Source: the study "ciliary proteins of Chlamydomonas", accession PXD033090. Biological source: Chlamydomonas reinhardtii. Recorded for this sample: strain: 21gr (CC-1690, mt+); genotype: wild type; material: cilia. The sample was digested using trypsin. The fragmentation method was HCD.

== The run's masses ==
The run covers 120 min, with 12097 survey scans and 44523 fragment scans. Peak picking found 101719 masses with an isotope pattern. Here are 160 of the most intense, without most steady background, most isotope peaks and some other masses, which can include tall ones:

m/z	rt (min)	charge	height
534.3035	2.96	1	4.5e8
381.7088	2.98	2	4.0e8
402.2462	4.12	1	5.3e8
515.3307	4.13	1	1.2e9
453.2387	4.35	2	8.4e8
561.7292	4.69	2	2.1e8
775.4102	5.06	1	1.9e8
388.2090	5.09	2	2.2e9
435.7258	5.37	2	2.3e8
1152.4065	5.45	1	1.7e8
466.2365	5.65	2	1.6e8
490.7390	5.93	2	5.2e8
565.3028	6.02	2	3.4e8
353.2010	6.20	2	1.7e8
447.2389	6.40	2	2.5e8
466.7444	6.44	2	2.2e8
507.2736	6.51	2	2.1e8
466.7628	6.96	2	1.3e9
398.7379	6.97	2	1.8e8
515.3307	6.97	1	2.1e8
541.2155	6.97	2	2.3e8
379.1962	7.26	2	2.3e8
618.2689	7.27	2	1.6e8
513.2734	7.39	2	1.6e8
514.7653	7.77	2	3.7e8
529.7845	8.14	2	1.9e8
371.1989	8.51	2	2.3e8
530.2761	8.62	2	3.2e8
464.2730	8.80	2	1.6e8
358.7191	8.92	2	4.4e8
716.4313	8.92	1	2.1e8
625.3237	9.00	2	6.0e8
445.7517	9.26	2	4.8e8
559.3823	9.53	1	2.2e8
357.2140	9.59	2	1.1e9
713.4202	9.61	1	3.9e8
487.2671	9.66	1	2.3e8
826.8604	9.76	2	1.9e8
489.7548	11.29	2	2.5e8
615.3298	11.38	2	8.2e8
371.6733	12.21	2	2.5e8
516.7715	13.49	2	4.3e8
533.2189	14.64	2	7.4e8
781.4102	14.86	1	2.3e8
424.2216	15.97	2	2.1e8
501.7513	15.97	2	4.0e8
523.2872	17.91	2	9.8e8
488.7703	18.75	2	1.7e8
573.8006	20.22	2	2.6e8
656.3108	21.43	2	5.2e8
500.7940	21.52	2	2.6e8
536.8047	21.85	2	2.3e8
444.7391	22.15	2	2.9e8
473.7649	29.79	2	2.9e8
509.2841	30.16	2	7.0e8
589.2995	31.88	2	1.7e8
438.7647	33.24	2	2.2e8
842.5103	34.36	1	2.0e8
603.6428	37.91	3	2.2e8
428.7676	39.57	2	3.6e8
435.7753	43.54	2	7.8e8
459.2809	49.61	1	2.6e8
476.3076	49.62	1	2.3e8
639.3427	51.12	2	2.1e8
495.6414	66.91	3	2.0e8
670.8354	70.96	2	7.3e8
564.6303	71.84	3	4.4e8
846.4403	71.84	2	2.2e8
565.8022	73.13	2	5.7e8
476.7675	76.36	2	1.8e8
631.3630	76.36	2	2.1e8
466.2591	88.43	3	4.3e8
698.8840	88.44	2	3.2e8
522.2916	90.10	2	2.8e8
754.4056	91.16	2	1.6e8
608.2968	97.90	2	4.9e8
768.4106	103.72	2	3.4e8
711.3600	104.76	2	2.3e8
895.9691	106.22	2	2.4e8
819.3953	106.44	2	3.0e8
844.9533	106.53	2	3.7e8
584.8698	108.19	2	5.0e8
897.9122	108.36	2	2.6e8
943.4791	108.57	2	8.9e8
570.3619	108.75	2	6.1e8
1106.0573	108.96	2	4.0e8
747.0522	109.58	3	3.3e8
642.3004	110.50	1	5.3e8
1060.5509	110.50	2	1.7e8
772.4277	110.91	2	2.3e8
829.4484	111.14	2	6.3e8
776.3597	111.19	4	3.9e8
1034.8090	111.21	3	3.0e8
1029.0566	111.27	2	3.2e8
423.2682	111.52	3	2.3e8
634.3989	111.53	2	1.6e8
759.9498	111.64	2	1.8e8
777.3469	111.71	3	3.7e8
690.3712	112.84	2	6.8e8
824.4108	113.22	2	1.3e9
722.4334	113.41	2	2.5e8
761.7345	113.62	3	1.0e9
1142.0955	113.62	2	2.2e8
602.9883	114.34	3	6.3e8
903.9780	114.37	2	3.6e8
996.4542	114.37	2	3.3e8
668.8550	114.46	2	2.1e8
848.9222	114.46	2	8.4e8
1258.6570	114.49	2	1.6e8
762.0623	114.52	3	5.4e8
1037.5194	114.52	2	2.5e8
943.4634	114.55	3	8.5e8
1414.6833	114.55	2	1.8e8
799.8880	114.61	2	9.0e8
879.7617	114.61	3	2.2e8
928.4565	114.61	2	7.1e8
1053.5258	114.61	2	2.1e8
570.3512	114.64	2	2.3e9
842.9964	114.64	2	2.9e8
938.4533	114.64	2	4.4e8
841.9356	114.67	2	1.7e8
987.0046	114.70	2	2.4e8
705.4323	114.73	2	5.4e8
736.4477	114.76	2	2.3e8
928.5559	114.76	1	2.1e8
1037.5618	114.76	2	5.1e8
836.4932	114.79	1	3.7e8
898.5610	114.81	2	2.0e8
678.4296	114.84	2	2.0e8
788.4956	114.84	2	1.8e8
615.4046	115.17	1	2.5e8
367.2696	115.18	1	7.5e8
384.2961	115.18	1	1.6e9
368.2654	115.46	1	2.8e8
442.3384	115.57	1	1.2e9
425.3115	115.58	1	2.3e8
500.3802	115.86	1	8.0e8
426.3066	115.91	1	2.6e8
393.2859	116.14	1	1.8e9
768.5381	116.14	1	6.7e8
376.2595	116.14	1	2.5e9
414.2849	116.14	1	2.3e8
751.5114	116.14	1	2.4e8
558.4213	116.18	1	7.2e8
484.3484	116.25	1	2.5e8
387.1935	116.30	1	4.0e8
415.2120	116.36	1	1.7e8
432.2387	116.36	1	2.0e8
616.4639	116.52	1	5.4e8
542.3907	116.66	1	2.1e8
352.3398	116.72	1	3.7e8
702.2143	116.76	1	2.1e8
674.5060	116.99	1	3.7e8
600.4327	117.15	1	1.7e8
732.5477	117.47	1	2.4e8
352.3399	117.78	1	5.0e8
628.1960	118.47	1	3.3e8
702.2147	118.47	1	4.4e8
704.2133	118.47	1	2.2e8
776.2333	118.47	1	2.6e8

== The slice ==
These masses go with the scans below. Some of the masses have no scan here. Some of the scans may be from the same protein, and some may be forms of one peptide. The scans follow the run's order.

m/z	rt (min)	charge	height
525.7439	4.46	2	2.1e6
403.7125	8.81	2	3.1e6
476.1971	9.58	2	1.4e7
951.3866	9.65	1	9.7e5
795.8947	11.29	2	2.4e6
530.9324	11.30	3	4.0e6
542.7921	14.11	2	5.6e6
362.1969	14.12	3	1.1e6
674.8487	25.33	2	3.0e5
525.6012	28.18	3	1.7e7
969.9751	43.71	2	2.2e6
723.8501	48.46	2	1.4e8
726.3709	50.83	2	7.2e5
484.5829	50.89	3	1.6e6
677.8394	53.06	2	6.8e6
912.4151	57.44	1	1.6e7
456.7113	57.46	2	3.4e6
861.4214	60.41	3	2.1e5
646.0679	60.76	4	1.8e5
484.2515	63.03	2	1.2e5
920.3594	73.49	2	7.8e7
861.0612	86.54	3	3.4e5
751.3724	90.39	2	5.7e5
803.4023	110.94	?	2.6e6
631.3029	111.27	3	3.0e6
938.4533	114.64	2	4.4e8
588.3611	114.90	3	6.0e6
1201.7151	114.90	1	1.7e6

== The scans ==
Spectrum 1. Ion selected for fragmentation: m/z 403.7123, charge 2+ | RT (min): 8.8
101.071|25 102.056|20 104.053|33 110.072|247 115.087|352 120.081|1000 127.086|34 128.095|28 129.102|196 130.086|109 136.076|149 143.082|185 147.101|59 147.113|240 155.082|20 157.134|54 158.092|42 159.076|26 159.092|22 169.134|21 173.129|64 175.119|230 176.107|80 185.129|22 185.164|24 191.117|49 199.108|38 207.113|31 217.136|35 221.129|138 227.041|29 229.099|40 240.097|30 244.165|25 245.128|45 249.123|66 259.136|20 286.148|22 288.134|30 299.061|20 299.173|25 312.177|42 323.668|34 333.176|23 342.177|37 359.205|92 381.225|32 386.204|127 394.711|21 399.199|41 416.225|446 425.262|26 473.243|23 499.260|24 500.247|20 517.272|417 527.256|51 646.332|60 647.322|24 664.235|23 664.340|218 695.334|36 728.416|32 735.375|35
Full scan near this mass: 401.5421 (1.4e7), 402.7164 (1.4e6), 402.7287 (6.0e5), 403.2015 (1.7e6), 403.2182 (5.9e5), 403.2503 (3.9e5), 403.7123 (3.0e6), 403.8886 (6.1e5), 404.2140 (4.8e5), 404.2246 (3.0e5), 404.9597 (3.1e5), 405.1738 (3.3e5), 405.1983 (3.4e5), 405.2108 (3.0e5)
Call: AAFTGPSR
Certainty: 0.99
Identified fragments: 115.087 a2, 120.081 immonium F, 127.086 int GP-CO, 143.082 b2, 155.082 int GP, 158.092 y1-NH3, 159.076 int TG, 175.119 y1, 221.129 int FT-CO, 245.128 y2-NH3, 249.123 int FT, 323.668 y6-H2O++, 342.177 y3-NH3, 359.205 y3, 399.199 y4-NH3, 416.225 y4, 499.260 y5-H2O, 500.247 y5-NH3, 517.272 y5, 527.256 b6-H2O, 646.332 y6-H2O, 664.340 y6, 735.375 y7

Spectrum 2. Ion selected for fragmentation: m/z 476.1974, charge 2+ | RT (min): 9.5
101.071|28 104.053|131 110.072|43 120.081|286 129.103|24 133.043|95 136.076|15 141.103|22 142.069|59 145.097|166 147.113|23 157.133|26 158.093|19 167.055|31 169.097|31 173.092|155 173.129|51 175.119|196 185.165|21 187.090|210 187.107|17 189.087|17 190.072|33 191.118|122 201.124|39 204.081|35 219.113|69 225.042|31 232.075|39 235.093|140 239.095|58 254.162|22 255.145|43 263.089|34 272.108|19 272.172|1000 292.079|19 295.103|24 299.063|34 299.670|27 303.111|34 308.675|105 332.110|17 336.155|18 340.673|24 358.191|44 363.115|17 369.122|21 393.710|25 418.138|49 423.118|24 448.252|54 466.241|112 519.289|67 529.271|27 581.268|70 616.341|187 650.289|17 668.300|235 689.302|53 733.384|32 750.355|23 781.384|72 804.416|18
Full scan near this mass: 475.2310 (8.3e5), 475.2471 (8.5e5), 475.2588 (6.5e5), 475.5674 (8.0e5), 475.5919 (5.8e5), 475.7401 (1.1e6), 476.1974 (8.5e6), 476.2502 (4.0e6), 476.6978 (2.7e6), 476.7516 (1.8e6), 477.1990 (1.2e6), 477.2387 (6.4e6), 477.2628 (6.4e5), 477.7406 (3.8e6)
Call: MMC(+57.02)AADPR
Certainty: 0.90
Identified fragments: 104.053 immonium M, 133.043 immonium C(cam), 158.093 y1-NH3, 175.119 y1, 235.093 a2, 254.162 y2-H2O, 255.145 y2-NH3, 263.089 b2, 272.172 y2, 303.111 int C(+57.02)AA, 363.115 int MC(+57.02)A, 418.138 int C(+57.02)AAD, 423.118 b3, 529.271 y5, 689.302 y6

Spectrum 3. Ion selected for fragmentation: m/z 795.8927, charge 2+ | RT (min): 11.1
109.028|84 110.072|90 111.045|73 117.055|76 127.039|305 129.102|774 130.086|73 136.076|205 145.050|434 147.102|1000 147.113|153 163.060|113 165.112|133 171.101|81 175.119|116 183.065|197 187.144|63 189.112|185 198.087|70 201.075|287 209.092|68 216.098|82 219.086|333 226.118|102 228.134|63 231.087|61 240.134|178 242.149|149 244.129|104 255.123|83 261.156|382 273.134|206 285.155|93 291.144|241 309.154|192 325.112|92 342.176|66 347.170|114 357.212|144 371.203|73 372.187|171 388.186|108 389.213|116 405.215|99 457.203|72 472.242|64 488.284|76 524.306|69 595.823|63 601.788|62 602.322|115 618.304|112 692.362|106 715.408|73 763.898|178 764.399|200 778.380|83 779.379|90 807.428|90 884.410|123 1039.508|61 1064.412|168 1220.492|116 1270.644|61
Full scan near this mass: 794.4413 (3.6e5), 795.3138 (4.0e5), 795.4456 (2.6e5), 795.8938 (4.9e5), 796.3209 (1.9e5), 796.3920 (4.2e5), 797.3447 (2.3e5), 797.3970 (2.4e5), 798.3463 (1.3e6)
Call: KEVDEQM(+15.99)LNVQNK
Certainty: 0.99
Identified fragments: 129.102 y1-H2O, 130.086 y1-NH3, 147.113 y1, 240.134 b2-H2O, 244.129 y2-NH3, 261.156 y2, 357.212 b3, 371.203 y3-H2O, 372.187 y3-NH3, 389.213 y3, 472.242 b4, 488.284 y4, 601.788 b10++, 602.322 y5, 715.408 y6, 1039.508 b9-CH4SO

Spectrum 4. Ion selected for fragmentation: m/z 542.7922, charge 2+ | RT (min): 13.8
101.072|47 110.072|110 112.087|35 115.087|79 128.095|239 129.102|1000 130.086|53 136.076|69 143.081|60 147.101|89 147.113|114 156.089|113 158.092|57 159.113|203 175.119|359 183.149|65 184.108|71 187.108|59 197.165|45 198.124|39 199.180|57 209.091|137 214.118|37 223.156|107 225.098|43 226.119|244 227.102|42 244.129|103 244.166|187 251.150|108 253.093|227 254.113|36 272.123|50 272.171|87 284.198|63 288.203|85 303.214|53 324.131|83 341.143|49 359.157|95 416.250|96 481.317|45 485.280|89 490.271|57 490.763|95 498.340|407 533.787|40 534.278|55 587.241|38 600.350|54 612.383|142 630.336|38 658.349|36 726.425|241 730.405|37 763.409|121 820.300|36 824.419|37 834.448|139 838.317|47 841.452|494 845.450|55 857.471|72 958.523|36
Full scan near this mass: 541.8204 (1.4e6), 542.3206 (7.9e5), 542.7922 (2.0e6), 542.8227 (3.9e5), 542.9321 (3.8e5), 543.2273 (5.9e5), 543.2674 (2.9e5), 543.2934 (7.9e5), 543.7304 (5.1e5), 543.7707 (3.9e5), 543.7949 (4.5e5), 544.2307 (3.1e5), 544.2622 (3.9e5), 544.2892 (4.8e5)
Call: DKDNNPLLR
Certainty: 0.99
Identified fragments: 112.087 immonium R-NH3, 158.092 y1-NH3, 175.119 y1, 226.119 b2-H2O, 227.102 b2-NH3, 244.129 b2, 288.203 y2, 341.143 b3-H2O, 359.157 b3, 481.317 y4-NH3, 485.280 y8++, 498.340 y4, 533.787 precursor-H2O++, 534.278 precursor-NH3++, 587.241 b5, 612.383 y5, 726.425 y6, 824.419 y7-NH3, 841.452 y7
Another precursor seems to contribute: DHAYASGIRP, charge 2, m/z 543.77; its peaks: 253.093 b2, 272.171 y2, 324.131 b3, 600.350 y6, 763.409 y7, 834.448 y8

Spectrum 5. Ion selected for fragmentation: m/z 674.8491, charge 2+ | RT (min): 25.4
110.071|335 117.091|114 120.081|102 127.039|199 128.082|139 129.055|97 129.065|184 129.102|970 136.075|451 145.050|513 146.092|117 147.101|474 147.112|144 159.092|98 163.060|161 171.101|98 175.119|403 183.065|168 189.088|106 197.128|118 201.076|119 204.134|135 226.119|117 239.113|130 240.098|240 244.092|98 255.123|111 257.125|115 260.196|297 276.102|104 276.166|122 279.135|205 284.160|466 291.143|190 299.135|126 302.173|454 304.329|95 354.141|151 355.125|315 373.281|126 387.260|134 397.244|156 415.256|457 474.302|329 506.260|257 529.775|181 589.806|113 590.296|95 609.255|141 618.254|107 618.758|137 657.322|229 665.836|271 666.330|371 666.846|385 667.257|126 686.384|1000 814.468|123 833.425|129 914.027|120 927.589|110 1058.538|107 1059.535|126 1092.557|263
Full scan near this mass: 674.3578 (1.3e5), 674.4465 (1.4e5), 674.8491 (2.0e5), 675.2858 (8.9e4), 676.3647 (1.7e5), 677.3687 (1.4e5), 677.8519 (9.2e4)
Call: QQDYKPDVLSR
Certainty: 0.85
Identified fragments: 136.075 immonium Y, 175.119 y1, 239.113 b2-H2O, 240.098 b2-NH3, 257.125 b2, 354.141 b3-H2O, 355.125 b3-NH3, 474.302 y4, 665.836 precursor-H2O++, 666.330 precursor-NH3++, 686.384 y6, 814.468 y7, 1092.557 y9

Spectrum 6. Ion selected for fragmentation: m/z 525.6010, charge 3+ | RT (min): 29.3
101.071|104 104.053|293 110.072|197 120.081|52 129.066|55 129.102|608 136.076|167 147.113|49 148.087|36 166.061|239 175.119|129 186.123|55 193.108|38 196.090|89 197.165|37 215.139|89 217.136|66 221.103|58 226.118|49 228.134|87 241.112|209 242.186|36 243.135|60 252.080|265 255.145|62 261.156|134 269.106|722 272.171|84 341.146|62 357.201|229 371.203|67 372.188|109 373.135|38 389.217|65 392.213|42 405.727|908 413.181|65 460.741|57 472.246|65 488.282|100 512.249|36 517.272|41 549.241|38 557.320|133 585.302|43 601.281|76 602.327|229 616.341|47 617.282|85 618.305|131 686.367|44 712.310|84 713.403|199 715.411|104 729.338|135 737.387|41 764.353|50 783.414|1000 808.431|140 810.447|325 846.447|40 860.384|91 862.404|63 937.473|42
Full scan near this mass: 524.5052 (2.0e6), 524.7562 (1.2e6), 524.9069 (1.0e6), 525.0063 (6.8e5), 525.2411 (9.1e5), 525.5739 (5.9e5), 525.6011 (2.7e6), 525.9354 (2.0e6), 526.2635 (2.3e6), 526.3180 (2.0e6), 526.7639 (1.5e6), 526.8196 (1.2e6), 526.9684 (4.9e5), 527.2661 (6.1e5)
Against scan 3, the neutral mass is about 15.99 Da lighter. Shared peaks include that scan's b4, y1, y2, y3, y4, y5 and y6.
Call: KEVDEQMLNVQNK
Certainty: 0.99
Identified fragments: 101.071 immonium Q, 104.053 immonium M, 129.102 y1-H2O, 147.113 y1, 261.156 y2, 371.203 y3-H2O, 372.188 y3-NH3, 389.217 y3, 472.246 b4, 488.282 y4, 585.302 y5-NH3, 601.281 b5, 602.327 y5, 712.310 b6-NH3, 715.411 y6, 729.338 b6, 846.447 y7, 860.384 b7

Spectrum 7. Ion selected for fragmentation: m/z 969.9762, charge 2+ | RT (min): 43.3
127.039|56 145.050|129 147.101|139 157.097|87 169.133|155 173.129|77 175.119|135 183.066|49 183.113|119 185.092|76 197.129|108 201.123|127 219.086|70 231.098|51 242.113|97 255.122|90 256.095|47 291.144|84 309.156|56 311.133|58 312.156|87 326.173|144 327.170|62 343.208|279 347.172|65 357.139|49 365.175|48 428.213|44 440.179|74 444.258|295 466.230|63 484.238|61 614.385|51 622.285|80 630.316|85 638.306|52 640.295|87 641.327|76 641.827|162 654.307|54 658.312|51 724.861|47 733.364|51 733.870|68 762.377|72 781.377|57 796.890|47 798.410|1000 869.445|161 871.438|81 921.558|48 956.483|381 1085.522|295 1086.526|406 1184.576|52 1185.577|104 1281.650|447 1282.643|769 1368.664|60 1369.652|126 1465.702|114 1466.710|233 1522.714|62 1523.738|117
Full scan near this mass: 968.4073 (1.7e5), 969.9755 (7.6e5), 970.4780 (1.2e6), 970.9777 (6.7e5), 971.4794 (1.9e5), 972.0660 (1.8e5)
Call: VTESGPSPVESAPAGETPAR
Certainty: 0.99
Identified fragments: 157.097 int PS-CO, 169.133 int PV-CO, 173.129 a2, 175.119 y1, 183.113 b2-H2O, 185.092 int PS, 197.129 int PV, 201.123 b2, 231.098 int TE, 242.113 int SGP, 312.156 b3-H2O, 326.173 int PVE, 343.208 y3, 444.258 y4, 484.238 int PVESA, 630.316 y6, 640.295 b7-H2O, 641.327 y13++, 658.312 b7, 724.861 y15-NH3++, 733.364 y15++, 733.870 y15++ isotope, 781.377 y8-NH3, 796.890 y17-NH3++, 798.410 y8, 869.445 y9, 956.483 y10, 1085.522 y11, 1184.576 y12, 1281.650 y13, 1368.664 y14, 1465.702 y15

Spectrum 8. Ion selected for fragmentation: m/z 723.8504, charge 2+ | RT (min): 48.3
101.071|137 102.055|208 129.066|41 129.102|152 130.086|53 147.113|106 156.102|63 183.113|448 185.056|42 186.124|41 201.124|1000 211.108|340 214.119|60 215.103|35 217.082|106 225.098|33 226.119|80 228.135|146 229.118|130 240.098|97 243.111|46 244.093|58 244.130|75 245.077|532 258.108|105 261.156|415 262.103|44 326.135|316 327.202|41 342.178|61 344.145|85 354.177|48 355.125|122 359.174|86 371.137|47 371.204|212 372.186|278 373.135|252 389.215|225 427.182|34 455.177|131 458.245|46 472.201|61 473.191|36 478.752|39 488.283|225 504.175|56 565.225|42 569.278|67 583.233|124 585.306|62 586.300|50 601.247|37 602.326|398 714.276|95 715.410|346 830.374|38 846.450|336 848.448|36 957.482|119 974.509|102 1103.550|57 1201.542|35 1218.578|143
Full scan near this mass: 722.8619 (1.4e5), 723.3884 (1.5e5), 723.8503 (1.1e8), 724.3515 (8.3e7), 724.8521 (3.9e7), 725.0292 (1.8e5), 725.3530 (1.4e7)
Against scan 6, this peptide measures about 128.09 Da lighter. The peaks in common include that scan's y1, y2, y3, y4, y5, y6 and y7. Shifted by that mass: that scan's b4 to 344.145 (b3 here), b5 to 473.191 (b4 here), b6 to 601.247 (b5 here).
Call: EVDEQMLNVQNK
Certainty: 0.99
Identified fragments: 101.071 immonium Q, 102.055 a1, 129.102 y1-H2O, 130.086 y1-NH3, 147.113 y1, 186.124 int NV-CO, 201.124 a2, 211.108 b2-H2O, 214.119 int NV, 215.103 int VD, 217.082 int DE-CO, 228.135 int LN, 229.118 b2, 240.098 int EQ-H2O, 243.111 int QN, 244.130 y2-NH3, 245.077 int DE, 258.108 int EQ, 261.156 y2, 326.135 b3-H2O, 327.202 int LNV, 342.178 int NVQ, 344.145 b3, 355.125 int DEQ-H2O, 359.174 int MLN, 371.204 y3-H2O, 372.186 y3-NH3, 373.135 int DEQ, 389.215 y3, 455.177 b4-H2O, 458.245 int MLNV, 472.201 int VDEQ, 473.191 b4, 488.283 y4, 504.175 int DEQM, 583.233 b5-H2O, 601.247 b5, 602.326 y5, 714.276 b6-H2O, 715.410 y6, 846.450 y7, 957.482 y8-NH3, 974.509 y8, 1103.550 y9, 1201.542 y10-NH3, 1218.578 y10

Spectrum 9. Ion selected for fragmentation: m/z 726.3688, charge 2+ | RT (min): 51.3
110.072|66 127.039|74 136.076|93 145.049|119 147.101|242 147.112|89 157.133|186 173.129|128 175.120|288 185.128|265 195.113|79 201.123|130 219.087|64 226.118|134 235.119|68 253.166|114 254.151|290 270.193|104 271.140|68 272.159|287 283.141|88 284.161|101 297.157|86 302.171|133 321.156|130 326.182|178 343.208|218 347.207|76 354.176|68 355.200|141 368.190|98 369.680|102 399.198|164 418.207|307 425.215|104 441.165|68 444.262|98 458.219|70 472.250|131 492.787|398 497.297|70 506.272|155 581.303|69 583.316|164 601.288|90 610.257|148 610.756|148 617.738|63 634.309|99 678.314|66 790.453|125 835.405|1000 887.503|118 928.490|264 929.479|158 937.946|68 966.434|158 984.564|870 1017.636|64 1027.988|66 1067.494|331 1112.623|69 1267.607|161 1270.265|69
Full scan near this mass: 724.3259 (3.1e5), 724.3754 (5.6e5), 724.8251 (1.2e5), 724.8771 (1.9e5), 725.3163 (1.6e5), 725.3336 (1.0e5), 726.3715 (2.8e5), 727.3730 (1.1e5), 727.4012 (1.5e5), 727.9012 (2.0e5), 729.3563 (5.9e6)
Call: IASITMPHEEPAR
Certainty: 0.99
Identified fragments: 110.072 immonium H, 157.133 a2, 173.129 int SI-CO, 175.120 y1, 185.128 b2, 201.123 int SI, 235.119 int PH, 254.151 b3-H2O, 272.159 b3, 284.161 int SIT-H2O, 302.171 int SIT, 326.182 y3-NH3, 343.208 y3, 369.680 y6++, 418.207 y7++, 472.250 y4, 601.288 y5, 634.309 y11++, 835.405 y7, 966.434 y8, 1067.494 y9, 1267.607 y11

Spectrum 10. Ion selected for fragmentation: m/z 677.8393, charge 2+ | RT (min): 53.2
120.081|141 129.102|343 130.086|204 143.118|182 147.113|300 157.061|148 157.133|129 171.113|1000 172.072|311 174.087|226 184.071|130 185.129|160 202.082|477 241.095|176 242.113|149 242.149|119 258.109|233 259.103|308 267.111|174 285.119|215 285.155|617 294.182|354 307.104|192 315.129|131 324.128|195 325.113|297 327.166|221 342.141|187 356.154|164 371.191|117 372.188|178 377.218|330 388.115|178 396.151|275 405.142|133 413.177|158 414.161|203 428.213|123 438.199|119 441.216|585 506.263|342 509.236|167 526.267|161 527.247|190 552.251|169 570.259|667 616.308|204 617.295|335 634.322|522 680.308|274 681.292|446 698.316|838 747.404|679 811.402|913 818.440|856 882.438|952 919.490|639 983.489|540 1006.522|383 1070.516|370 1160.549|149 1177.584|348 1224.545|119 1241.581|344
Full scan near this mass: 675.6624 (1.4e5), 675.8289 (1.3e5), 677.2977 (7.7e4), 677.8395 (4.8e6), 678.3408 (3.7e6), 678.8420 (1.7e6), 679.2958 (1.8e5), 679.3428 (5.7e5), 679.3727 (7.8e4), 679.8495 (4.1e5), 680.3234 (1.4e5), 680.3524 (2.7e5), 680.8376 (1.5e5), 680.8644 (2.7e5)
Call: IGNSTAIQEM(+15.99)FK
Certainty: 0.99
Identified fragments: 120.081 immonium F, 129.102 y1-H2O, 130.086 y1-NH3, 143.118 a2, 147.113 y1, 157.133 int AI-CO, 171.113 b2, 172.072 int GN, 174.087 int NS-CO, 184.071 int NS-H2O, 185.129 int AI, 202.082 int NS, 241.095 int GNS-H2O, 242.149 int IQ, 258.109 int QE, 259.103 int GNS, 285.155 b3, 294.182 y2, 371.191 int IQE, 372.188 b4, 377.218 y3-CH4SO, 405.142 int QEM(+15.99), 441.216 y3, 506.263 y4-CH4SO, 526.267 b6-H2O, 527.247 b6-NH3, 552.251 y4-H2O, 570.259 y4, 634.322 y5-CH4SO, 680.308 y5-H2O, 681.292 y5-NH3, 698.316 y5, 747.404 y6-CH4SO, 811.402 y6, 818.440 y7-CH4SO, 882.438 y7, 919.490 y8-CH4SO, 983.489 y8, 1006.522 y9-CH4SO, 1070.516 y9, 1177.584 y11-CH4SO, 1241.581 y11

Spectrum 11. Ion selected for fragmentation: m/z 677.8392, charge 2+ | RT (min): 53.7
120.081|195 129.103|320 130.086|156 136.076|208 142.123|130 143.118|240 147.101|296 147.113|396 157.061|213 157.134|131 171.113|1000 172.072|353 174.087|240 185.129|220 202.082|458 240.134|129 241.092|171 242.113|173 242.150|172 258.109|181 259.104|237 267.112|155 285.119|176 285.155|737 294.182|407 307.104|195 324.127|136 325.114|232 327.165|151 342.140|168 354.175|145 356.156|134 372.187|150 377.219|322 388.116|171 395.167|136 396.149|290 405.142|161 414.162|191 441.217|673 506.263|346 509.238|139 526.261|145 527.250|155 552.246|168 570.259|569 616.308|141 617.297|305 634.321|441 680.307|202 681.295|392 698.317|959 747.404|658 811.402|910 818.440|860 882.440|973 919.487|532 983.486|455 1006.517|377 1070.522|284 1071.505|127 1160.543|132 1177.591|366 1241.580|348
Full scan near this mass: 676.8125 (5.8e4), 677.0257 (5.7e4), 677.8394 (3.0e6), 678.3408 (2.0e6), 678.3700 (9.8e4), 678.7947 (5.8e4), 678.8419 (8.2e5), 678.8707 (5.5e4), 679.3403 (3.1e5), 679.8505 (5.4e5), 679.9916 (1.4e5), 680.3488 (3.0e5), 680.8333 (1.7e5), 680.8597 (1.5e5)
Same precursor as scan 10. Recurring here: scan 10's y3, y4, y5, y6, y7, y8, y9 and y11.
Call: IGNSTAIQEM(+15.99)FK
Certainty: 0.99
Identified fragments: 120.081 immonium F, 129.103 y1-H2O, 130.086 y1-NH3, 143.118 a2, 147.113 y1, 157.134 int AI-CO, 171.113 b2, 172.072 int GN, 174.087 int NS-CO, 185.129 int AI, 202.082 int NS, 241.092 int GNS-H2O, 242.150 int IQ, 258.109 int QE, 259.104 int GNS, 285.155 b3, 294.182 y2, 354.175 b4-H2O, 372.187 b4, 377.219 y3-CH4SO, 405.142 int QEM(+15.99), 441.217 y3, 506.263 y4-CH4SO, 526.261 b6-H2O, 527.250 b6-NH3, 552.246 y4-H2O, 570.259 y4, 634.321 y5-CH4SO, 680.307 y5-H2O, 681.295 y5-NH3, 698.317 y5, 747.404 y6-CH4SO, 811.402 y6, 818.440 y7-CH4SO, 882.440 y7, 919.487 y8-CH4SO, 983.486 y8, 1006.517 y9-CH4SO, 1070.522 y9, 1177.591 y11-CH4SO, 1241.580 y11

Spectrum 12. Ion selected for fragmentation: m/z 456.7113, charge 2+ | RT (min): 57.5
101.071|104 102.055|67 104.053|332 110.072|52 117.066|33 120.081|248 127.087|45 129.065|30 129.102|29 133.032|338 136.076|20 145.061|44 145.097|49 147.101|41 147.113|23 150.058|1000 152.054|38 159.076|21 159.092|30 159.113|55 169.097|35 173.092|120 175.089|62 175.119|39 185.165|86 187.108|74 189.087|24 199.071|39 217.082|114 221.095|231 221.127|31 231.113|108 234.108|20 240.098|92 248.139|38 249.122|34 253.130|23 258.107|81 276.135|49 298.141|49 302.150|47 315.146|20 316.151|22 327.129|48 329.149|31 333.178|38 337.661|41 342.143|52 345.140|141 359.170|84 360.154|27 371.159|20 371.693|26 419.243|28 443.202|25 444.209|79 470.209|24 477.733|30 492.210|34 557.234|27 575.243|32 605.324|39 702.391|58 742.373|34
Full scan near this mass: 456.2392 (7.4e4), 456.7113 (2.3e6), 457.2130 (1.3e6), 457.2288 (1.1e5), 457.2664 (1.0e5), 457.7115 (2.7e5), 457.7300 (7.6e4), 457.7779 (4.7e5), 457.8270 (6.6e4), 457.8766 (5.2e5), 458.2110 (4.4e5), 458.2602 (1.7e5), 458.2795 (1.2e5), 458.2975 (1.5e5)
Call: VSEQFTAM
Certainty: 0.95
Identified fragments: 101.071 immonium Q, 102.055 immonium E, 104.053 immonium M, 120.081 immonium F, 145.097 int TA-CO, 150.058 y1, 159.113 a2, 169.097 b2-H2O, 173.092 int TA, 187.108 b2, 189.087 int SE-CO, 199.071 int SE-H2O, 217.082 int SE, 221.095 y2, 221.127 int FT-CO, 231.113 int FT-H2O, 240.098 int EQ-H2O, 248.139 int QF-CO, 249.122 int FT, 258.107 int EQ, 276.135 int QF, 298.141 b3-H2O, 316.151 b3, 327.129 int SEQ-H2O, 345.140 int SEQ, 444.209 b4, 492.210 int SEQF

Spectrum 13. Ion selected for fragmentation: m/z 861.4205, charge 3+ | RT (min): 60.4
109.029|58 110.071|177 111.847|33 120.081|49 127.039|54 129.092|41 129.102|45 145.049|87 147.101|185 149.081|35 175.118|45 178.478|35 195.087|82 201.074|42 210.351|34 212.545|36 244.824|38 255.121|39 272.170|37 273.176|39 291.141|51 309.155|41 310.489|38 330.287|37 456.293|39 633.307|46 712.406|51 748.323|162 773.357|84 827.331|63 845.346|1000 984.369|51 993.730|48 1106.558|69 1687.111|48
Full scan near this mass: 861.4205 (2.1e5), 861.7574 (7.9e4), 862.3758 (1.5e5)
Call: HGQSYSELAGSSTAVEQHQQLAPR with an M+1 precursor
Certainty: 0.90
Identified fragments: 110.071 immonium H, 175.118 y1, 195.087 b2, 272.170 y2, 456.293 y4, 712.406 y6, 1106.558 y9

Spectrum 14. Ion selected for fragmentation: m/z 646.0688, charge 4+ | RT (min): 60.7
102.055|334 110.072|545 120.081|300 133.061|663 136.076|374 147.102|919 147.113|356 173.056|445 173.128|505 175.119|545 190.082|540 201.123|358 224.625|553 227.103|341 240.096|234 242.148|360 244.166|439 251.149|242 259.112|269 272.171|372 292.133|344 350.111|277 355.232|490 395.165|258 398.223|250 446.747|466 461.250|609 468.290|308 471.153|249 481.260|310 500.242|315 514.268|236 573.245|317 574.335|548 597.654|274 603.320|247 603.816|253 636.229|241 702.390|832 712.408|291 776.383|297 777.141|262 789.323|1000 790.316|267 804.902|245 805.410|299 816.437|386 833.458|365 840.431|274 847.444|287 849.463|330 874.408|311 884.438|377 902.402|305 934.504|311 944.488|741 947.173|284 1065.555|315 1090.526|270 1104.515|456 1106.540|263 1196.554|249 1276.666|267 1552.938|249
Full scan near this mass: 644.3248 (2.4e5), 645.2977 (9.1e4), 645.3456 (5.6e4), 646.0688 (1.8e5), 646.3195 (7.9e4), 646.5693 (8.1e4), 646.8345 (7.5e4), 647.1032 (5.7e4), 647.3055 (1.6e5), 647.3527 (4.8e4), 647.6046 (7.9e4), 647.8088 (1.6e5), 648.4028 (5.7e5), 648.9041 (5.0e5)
Call: HGQSYSELAGSSTAVEQHQQLAPR
Certainty: 0.90
Identified fragments: 102.055 immonium E, 110.072 immonium H, 136.076 immonium Y, 175.119 y1, 242.148 int LAG, 272.171 y2, 395.165 b7++, 573.245 b5, 603.320 y10++, 603.816 y10++ isotope, 712.408 y6, 776.383 y14++, 789.323 b7, 804.902 y15++, 805.410 y15++ isotope, 840.431 y16++, 849.463 y7, 874.408 a8, 902.402 b8, 1276.666 y11

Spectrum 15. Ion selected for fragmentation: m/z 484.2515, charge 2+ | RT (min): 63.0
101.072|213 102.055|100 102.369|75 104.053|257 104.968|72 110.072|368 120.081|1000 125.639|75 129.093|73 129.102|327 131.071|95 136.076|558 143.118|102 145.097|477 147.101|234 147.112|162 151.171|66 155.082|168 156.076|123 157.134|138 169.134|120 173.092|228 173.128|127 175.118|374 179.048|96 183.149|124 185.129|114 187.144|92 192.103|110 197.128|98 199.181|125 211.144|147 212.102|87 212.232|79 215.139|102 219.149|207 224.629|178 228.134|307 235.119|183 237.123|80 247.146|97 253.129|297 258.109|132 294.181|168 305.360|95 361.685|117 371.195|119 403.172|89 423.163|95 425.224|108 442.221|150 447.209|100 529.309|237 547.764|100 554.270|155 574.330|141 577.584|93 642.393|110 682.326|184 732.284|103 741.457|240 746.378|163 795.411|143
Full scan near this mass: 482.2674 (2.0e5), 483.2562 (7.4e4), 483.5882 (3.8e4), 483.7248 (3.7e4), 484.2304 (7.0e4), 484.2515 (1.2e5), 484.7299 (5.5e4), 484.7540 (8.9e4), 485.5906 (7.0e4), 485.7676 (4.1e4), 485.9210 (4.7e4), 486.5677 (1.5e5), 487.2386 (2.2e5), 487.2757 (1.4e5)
Call: TAIQEMFK
Certainty: 0.99
Identified fragments: 101.072 immonium Q, 102.055 immonium E, 104.053 immonium M, 120.081 immonium F, 129.102 y1-H2O, 145.097 a2, 147.112 y1, 155.082 b2-H2O, 173.092 b2, 294.181 y2, 371.195 int IQE, 425.224 y3, 554.270 y4, 682.326 y5, 795.411 y6

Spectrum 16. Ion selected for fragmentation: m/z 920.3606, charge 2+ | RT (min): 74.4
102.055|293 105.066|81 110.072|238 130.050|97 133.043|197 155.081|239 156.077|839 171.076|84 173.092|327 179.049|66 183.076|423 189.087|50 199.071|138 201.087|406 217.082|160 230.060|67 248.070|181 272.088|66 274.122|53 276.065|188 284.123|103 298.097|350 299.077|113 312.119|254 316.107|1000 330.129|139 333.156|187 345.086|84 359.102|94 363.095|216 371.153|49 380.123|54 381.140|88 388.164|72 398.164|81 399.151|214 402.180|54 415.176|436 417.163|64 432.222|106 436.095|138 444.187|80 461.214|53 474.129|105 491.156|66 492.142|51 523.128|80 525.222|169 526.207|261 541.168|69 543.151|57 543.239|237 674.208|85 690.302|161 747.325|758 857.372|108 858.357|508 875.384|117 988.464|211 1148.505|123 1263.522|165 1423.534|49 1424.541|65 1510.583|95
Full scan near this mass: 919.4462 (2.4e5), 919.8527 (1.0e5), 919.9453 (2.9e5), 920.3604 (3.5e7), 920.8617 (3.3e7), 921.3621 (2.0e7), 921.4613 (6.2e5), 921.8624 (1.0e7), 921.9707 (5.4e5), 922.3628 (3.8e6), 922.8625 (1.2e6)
Call: none found

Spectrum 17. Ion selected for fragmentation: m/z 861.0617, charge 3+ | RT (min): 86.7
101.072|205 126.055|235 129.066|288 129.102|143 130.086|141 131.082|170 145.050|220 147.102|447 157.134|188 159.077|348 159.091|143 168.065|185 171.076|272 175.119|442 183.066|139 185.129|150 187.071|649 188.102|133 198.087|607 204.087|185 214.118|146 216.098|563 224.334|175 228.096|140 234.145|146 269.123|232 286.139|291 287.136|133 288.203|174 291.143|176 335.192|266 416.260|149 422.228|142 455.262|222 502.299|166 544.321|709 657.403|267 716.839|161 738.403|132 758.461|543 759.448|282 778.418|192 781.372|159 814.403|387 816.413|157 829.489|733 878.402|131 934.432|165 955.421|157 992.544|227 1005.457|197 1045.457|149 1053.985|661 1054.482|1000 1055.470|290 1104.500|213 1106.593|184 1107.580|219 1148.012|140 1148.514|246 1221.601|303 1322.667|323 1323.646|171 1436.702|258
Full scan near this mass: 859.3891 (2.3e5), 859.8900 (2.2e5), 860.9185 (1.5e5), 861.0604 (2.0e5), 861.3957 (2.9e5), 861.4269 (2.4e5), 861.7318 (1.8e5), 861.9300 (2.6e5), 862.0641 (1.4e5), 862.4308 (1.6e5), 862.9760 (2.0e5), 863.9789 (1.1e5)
Call: GASASTPTSEMPRPNYPNDWSTSK
Certainty: 0.90
Identified fragments: 101.072 a2, 129.066 b2, 129.102 y1-H2O, 130.086 y1-NH3, 159.091 y3-H2O++, 188.102 a3, 198.087 b3-H2O, 216.098 b3, 234.145 y2, 269.123 b4-H2O, 287.136 b4, 335.192 y3, 422.228 y4, 781.372 y13++, 934.432 y8, 1005.457 y17++, 1045.457 y18-NH3++, 1053.985 y18++, 1054.482 y18++ isotope, 1104.500 y19++, 1148.012 y20++, 1148.514 y20++ isotope
Another precursor seems to contribute: DAVNTDNYATIQQLR, charge 2, m/z 861.43; its peaks: 175.119 y1, 187.071 b2, 286.139 b3, 288.203 y2, 416.260 y3, 544.321 y4, 657.403 y5, 829.489 y7, 1106.593 y9, 1322.667 y11

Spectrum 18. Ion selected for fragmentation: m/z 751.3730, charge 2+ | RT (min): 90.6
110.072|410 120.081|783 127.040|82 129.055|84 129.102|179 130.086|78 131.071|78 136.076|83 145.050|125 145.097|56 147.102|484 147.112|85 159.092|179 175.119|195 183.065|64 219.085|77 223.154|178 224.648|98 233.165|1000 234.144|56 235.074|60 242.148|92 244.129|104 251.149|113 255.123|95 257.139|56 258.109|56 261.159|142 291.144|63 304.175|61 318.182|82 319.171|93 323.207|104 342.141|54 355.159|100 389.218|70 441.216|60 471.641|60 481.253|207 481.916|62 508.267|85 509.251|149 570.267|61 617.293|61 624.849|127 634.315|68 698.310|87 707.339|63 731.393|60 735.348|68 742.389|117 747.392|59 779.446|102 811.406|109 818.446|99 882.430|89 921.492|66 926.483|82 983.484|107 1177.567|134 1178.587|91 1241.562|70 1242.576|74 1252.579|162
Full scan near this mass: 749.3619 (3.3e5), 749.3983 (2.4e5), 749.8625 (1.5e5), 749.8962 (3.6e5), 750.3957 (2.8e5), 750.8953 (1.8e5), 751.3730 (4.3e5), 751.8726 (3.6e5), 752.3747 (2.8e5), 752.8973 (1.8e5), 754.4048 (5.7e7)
Compared with scan 10, the neutral mass is about 147.07 Da heavier. Recurring here: scan 10's y1, y3, y4, y5, y6, y7, y8 and y11. Shifted by that mass: that scan's b2 to 318.182 (b3 here).
Call: FIGNSTAIQEM(+15.99)FK
Certainty: 0.98
Identified fragments: 120.081 immonium F, 129.102 y1-H2O, 130.086 y1-NH3, 147.112 y1, 233.165 a2, 261.159 b2, 318.182 b3, 441.216 y3, 570.267 y4, 634.315 y5-CH4SO, 698.310 y5, 811.406 y6, 882.430 y7, 983.484 y8, 1241.562 y11, 1242.576 y11 isotope

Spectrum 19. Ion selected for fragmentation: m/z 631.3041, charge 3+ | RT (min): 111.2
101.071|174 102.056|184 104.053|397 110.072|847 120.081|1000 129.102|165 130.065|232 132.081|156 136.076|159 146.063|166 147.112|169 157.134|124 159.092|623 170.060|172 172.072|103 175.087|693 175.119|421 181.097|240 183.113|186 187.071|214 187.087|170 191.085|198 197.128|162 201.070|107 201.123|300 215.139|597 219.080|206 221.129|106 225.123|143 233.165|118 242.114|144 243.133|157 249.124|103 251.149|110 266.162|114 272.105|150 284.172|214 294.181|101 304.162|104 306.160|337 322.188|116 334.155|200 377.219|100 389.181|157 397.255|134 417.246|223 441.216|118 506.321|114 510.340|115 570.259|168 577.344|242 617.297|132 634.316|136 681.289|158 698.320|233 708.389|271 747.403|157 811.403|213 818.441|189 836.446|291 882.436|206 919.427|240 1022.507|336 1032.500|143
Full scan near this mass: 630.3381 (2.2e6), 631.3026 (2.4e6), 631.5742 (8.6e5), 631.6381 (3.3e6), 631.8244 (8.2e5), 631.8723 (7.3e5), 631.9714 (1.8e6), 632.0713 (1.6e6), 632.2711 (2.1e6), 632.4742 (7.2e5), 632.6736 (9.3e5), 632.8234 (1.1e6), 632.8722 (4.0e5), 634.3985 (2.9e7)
Against scan 18, the neutral mass is about 390.16 Da heavier. Recurring here: scan 18's y1, y3, y4, y5, y6 and y7.
Call: MSATFIGNSTAIQEM(+15.99)FK
Certainty: 0.99
Identified fragments: 101.071 immonium Q, 102.056 immonium E, 104.053 immonium M, 120.081 immonium F, 129.102 y1-H2O, 147.112 y1, 191.085 a2, 201.070 b2-H2O, 219.080 b2, 272.105 b3-H2O, 294.181 y2, 377.219 y3-CH4SO, 441.216 y3, 570.259 y4, 634.316 y5-CH4SO, 681.289 y5-NH3, 698.320 y5, 747.403 y6-CH4SO, 811.403 y6, 818.441 y7-CH4SO, 882.436 y7

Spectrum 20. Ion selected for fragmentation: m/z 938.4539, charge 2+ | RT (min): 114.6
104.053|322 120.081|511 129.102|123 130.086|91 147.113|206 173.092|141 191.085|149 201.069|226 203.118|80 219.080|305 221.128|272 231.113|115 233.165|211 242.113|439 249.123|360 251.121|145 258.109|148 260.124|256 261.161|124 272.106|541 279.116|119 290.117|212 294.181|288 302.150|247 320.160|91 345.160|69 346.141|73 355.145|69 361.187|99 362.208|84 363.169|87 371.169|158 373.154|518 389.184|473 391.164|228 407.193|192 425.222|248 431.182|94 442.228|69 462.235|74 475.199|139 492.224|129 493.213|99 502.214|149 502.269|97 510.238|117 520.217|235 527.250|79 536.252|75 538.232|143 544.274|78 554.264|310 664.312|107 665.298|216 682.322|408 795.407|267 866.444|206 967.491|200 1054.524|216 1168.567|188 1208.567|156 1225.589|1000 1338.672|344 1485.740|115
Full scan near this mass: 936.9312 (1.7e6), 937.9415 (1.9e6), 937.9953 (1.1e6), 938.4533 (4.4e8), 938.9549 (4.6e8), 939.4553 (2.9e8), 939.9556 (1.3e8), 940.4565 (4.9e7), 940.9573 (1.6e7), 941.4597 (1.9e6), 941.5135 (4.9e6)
Compared with scan 19, this peptide measures about 16.00 Da lighter. The peaks in common include scan 19's b2, y1 and y2. Moved by the same mass: that scan's y3 to 425.222, y4 to 554.264, y5 to 682.322, y6 to 795.407, y7 to 866.444.
Call: MSATFIGNSTAIQEMFK
Certainty: 0.99
Identified fragments: 104.053 immonium M, 120.081 immonium F, 129.102 y1-H2O, 130.086 y1-NH3, 147.113 y1, 173.092 int AT, 191.085 a2, 201.069 b2-H2O, 219.080 b2, 221.128 int TF-CO, 231.113 int TF-H2O, 233.165 int FI-CO, 242.113 int SAT-H2O, 249.123 int TF, 251.121 int MF-CO, 258.109 int QE, 260.124 int SAT, 261.161 int FI, 272.106 b3-H2O, 279.116 int MF, 290.117 b3, 294.181 y2, 302.150 int ATF-H2O, 320.160 int ATF, 362.208 int TFI, 363.169 a4, 373.154 b4-H2O, 391.164 b4, 407.193 int SATF, 425.222 y3, 442.228 int AIQE, 510.238 a5, 520.217 b5-H2O, 536.252 y4-H2O, 538.232 b5, 554.264 y4, 664.312 y5-H2O, 665.298 y5-NH3, 682.322 y5, 795.407 y6, 866.444 y7, 967.491 y8, 1054.524 y9, 1168.567 y10, 1208.567 y11-NH3, 1225.589 y11, 1338.672 y12, 1485.740 y13

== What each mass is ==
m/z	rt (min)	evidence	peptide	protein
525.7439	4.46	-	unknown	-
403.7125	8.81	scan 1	AAFTGPSR	Uncharacterized protein (A0A2K3DFJ1)
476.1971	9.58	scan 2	MMC(+57.02)AADPR	TUBB1
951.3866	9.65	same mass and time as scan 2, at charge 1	MMC(+57.02)AADPR	TUBB1
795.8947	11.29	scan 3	KEVDEQM(+15.99)LNVQNK	TUBB1
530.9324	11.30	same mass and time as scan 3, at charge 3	KEVDEQM(+15.99)LNVQNK	TUBB1
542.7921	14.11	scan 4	DKDNNPLLR	Uncharacterized protein (A0A2K3D2E8)
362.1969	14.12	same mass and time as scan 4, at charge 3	DKDNNPLLR	Uncharacterized protein (A0A2K3D2E8)
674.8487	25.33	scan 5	QQDYKPDVLSR	Uncharacterized protein (A0A2K3DFJ1)
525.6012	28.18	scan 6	KEVDEQMLNVQNK	TUBB1
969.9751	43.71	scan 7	VTESGPSPVESAPAGETPAR	Uncharacterized protein (A0A2K3D2E8)
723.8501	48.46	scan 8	EVDEQMLNVQNK	TUBB1
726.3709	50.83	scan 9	IASITMPHEEPAR	Uncharacterized protein (A0A2K3D2E8)
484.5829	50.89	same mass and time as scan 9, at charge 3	IASITMPHEEPAR	Uncharacterized protein (A0A2K3D2E8)
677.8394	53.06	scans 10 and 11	IGNSTAIQEM(+15.99)FK	TUBB1
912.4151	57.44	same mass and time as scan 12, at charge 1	VSEQFTAM	TUBB1
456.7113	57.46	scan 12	VSEQFTAM	TUBB1
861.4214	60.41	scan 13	HGQSYSELAGSSTAVEQHQQLAPR with an M+1 precursor	Uncharacterized protein (A0A2K3DFJ1)
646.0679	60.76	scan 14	HGQSYSELAGSSTAVEQHQQLAPR	Uncharacterized protein (A0A2K3DFJ1)
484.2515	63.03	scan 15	TAIQEMFK	TUBB1
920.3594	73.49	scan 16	unknown	-
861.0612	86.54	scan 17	GASASTPTSEMPRPNYPNDWSTSK	Uncharacterized protein (A0A2K3DFJ1)
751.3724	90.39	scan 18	FIGNSTAIQEM(+15.99)FK	TUBB1
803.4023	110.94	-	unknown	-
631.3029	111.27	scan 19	MSATFIGNSTAIQEM(+15.99)FK	TUBB1
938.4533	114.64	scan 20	MSATFIGNSTAIQEMFK	TUBB1
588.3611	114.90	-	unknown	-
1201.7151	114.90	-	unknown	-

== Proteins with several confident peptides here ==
- Scans 1, 5, 13, 14 and 17: 4 peptides of Uncharacterized protein (CHLRE_09g409600v5, A0A2K3DFJ1). These scans cover residues 12-35, 154-188 and 226-233 of its 278 residues.
- Scans 2, 3, 6, 8, 10, 11, 12, 15, 18, 19 and 20: 8 peptides of Tubulin beta-1/beta-2 chain (TUBB1, P04690). These scans cover residues 299-306, 324-336, 363-379 and 381-388 of its 443 residues.
- Scans 4, 7 and 9: 3 peptides of Uncharacterized protein (CHLRE_12g486208v5, A0A2K3D2E8). These scans cover residues 115-134, 267-275 and 326-338 of its 373 residues.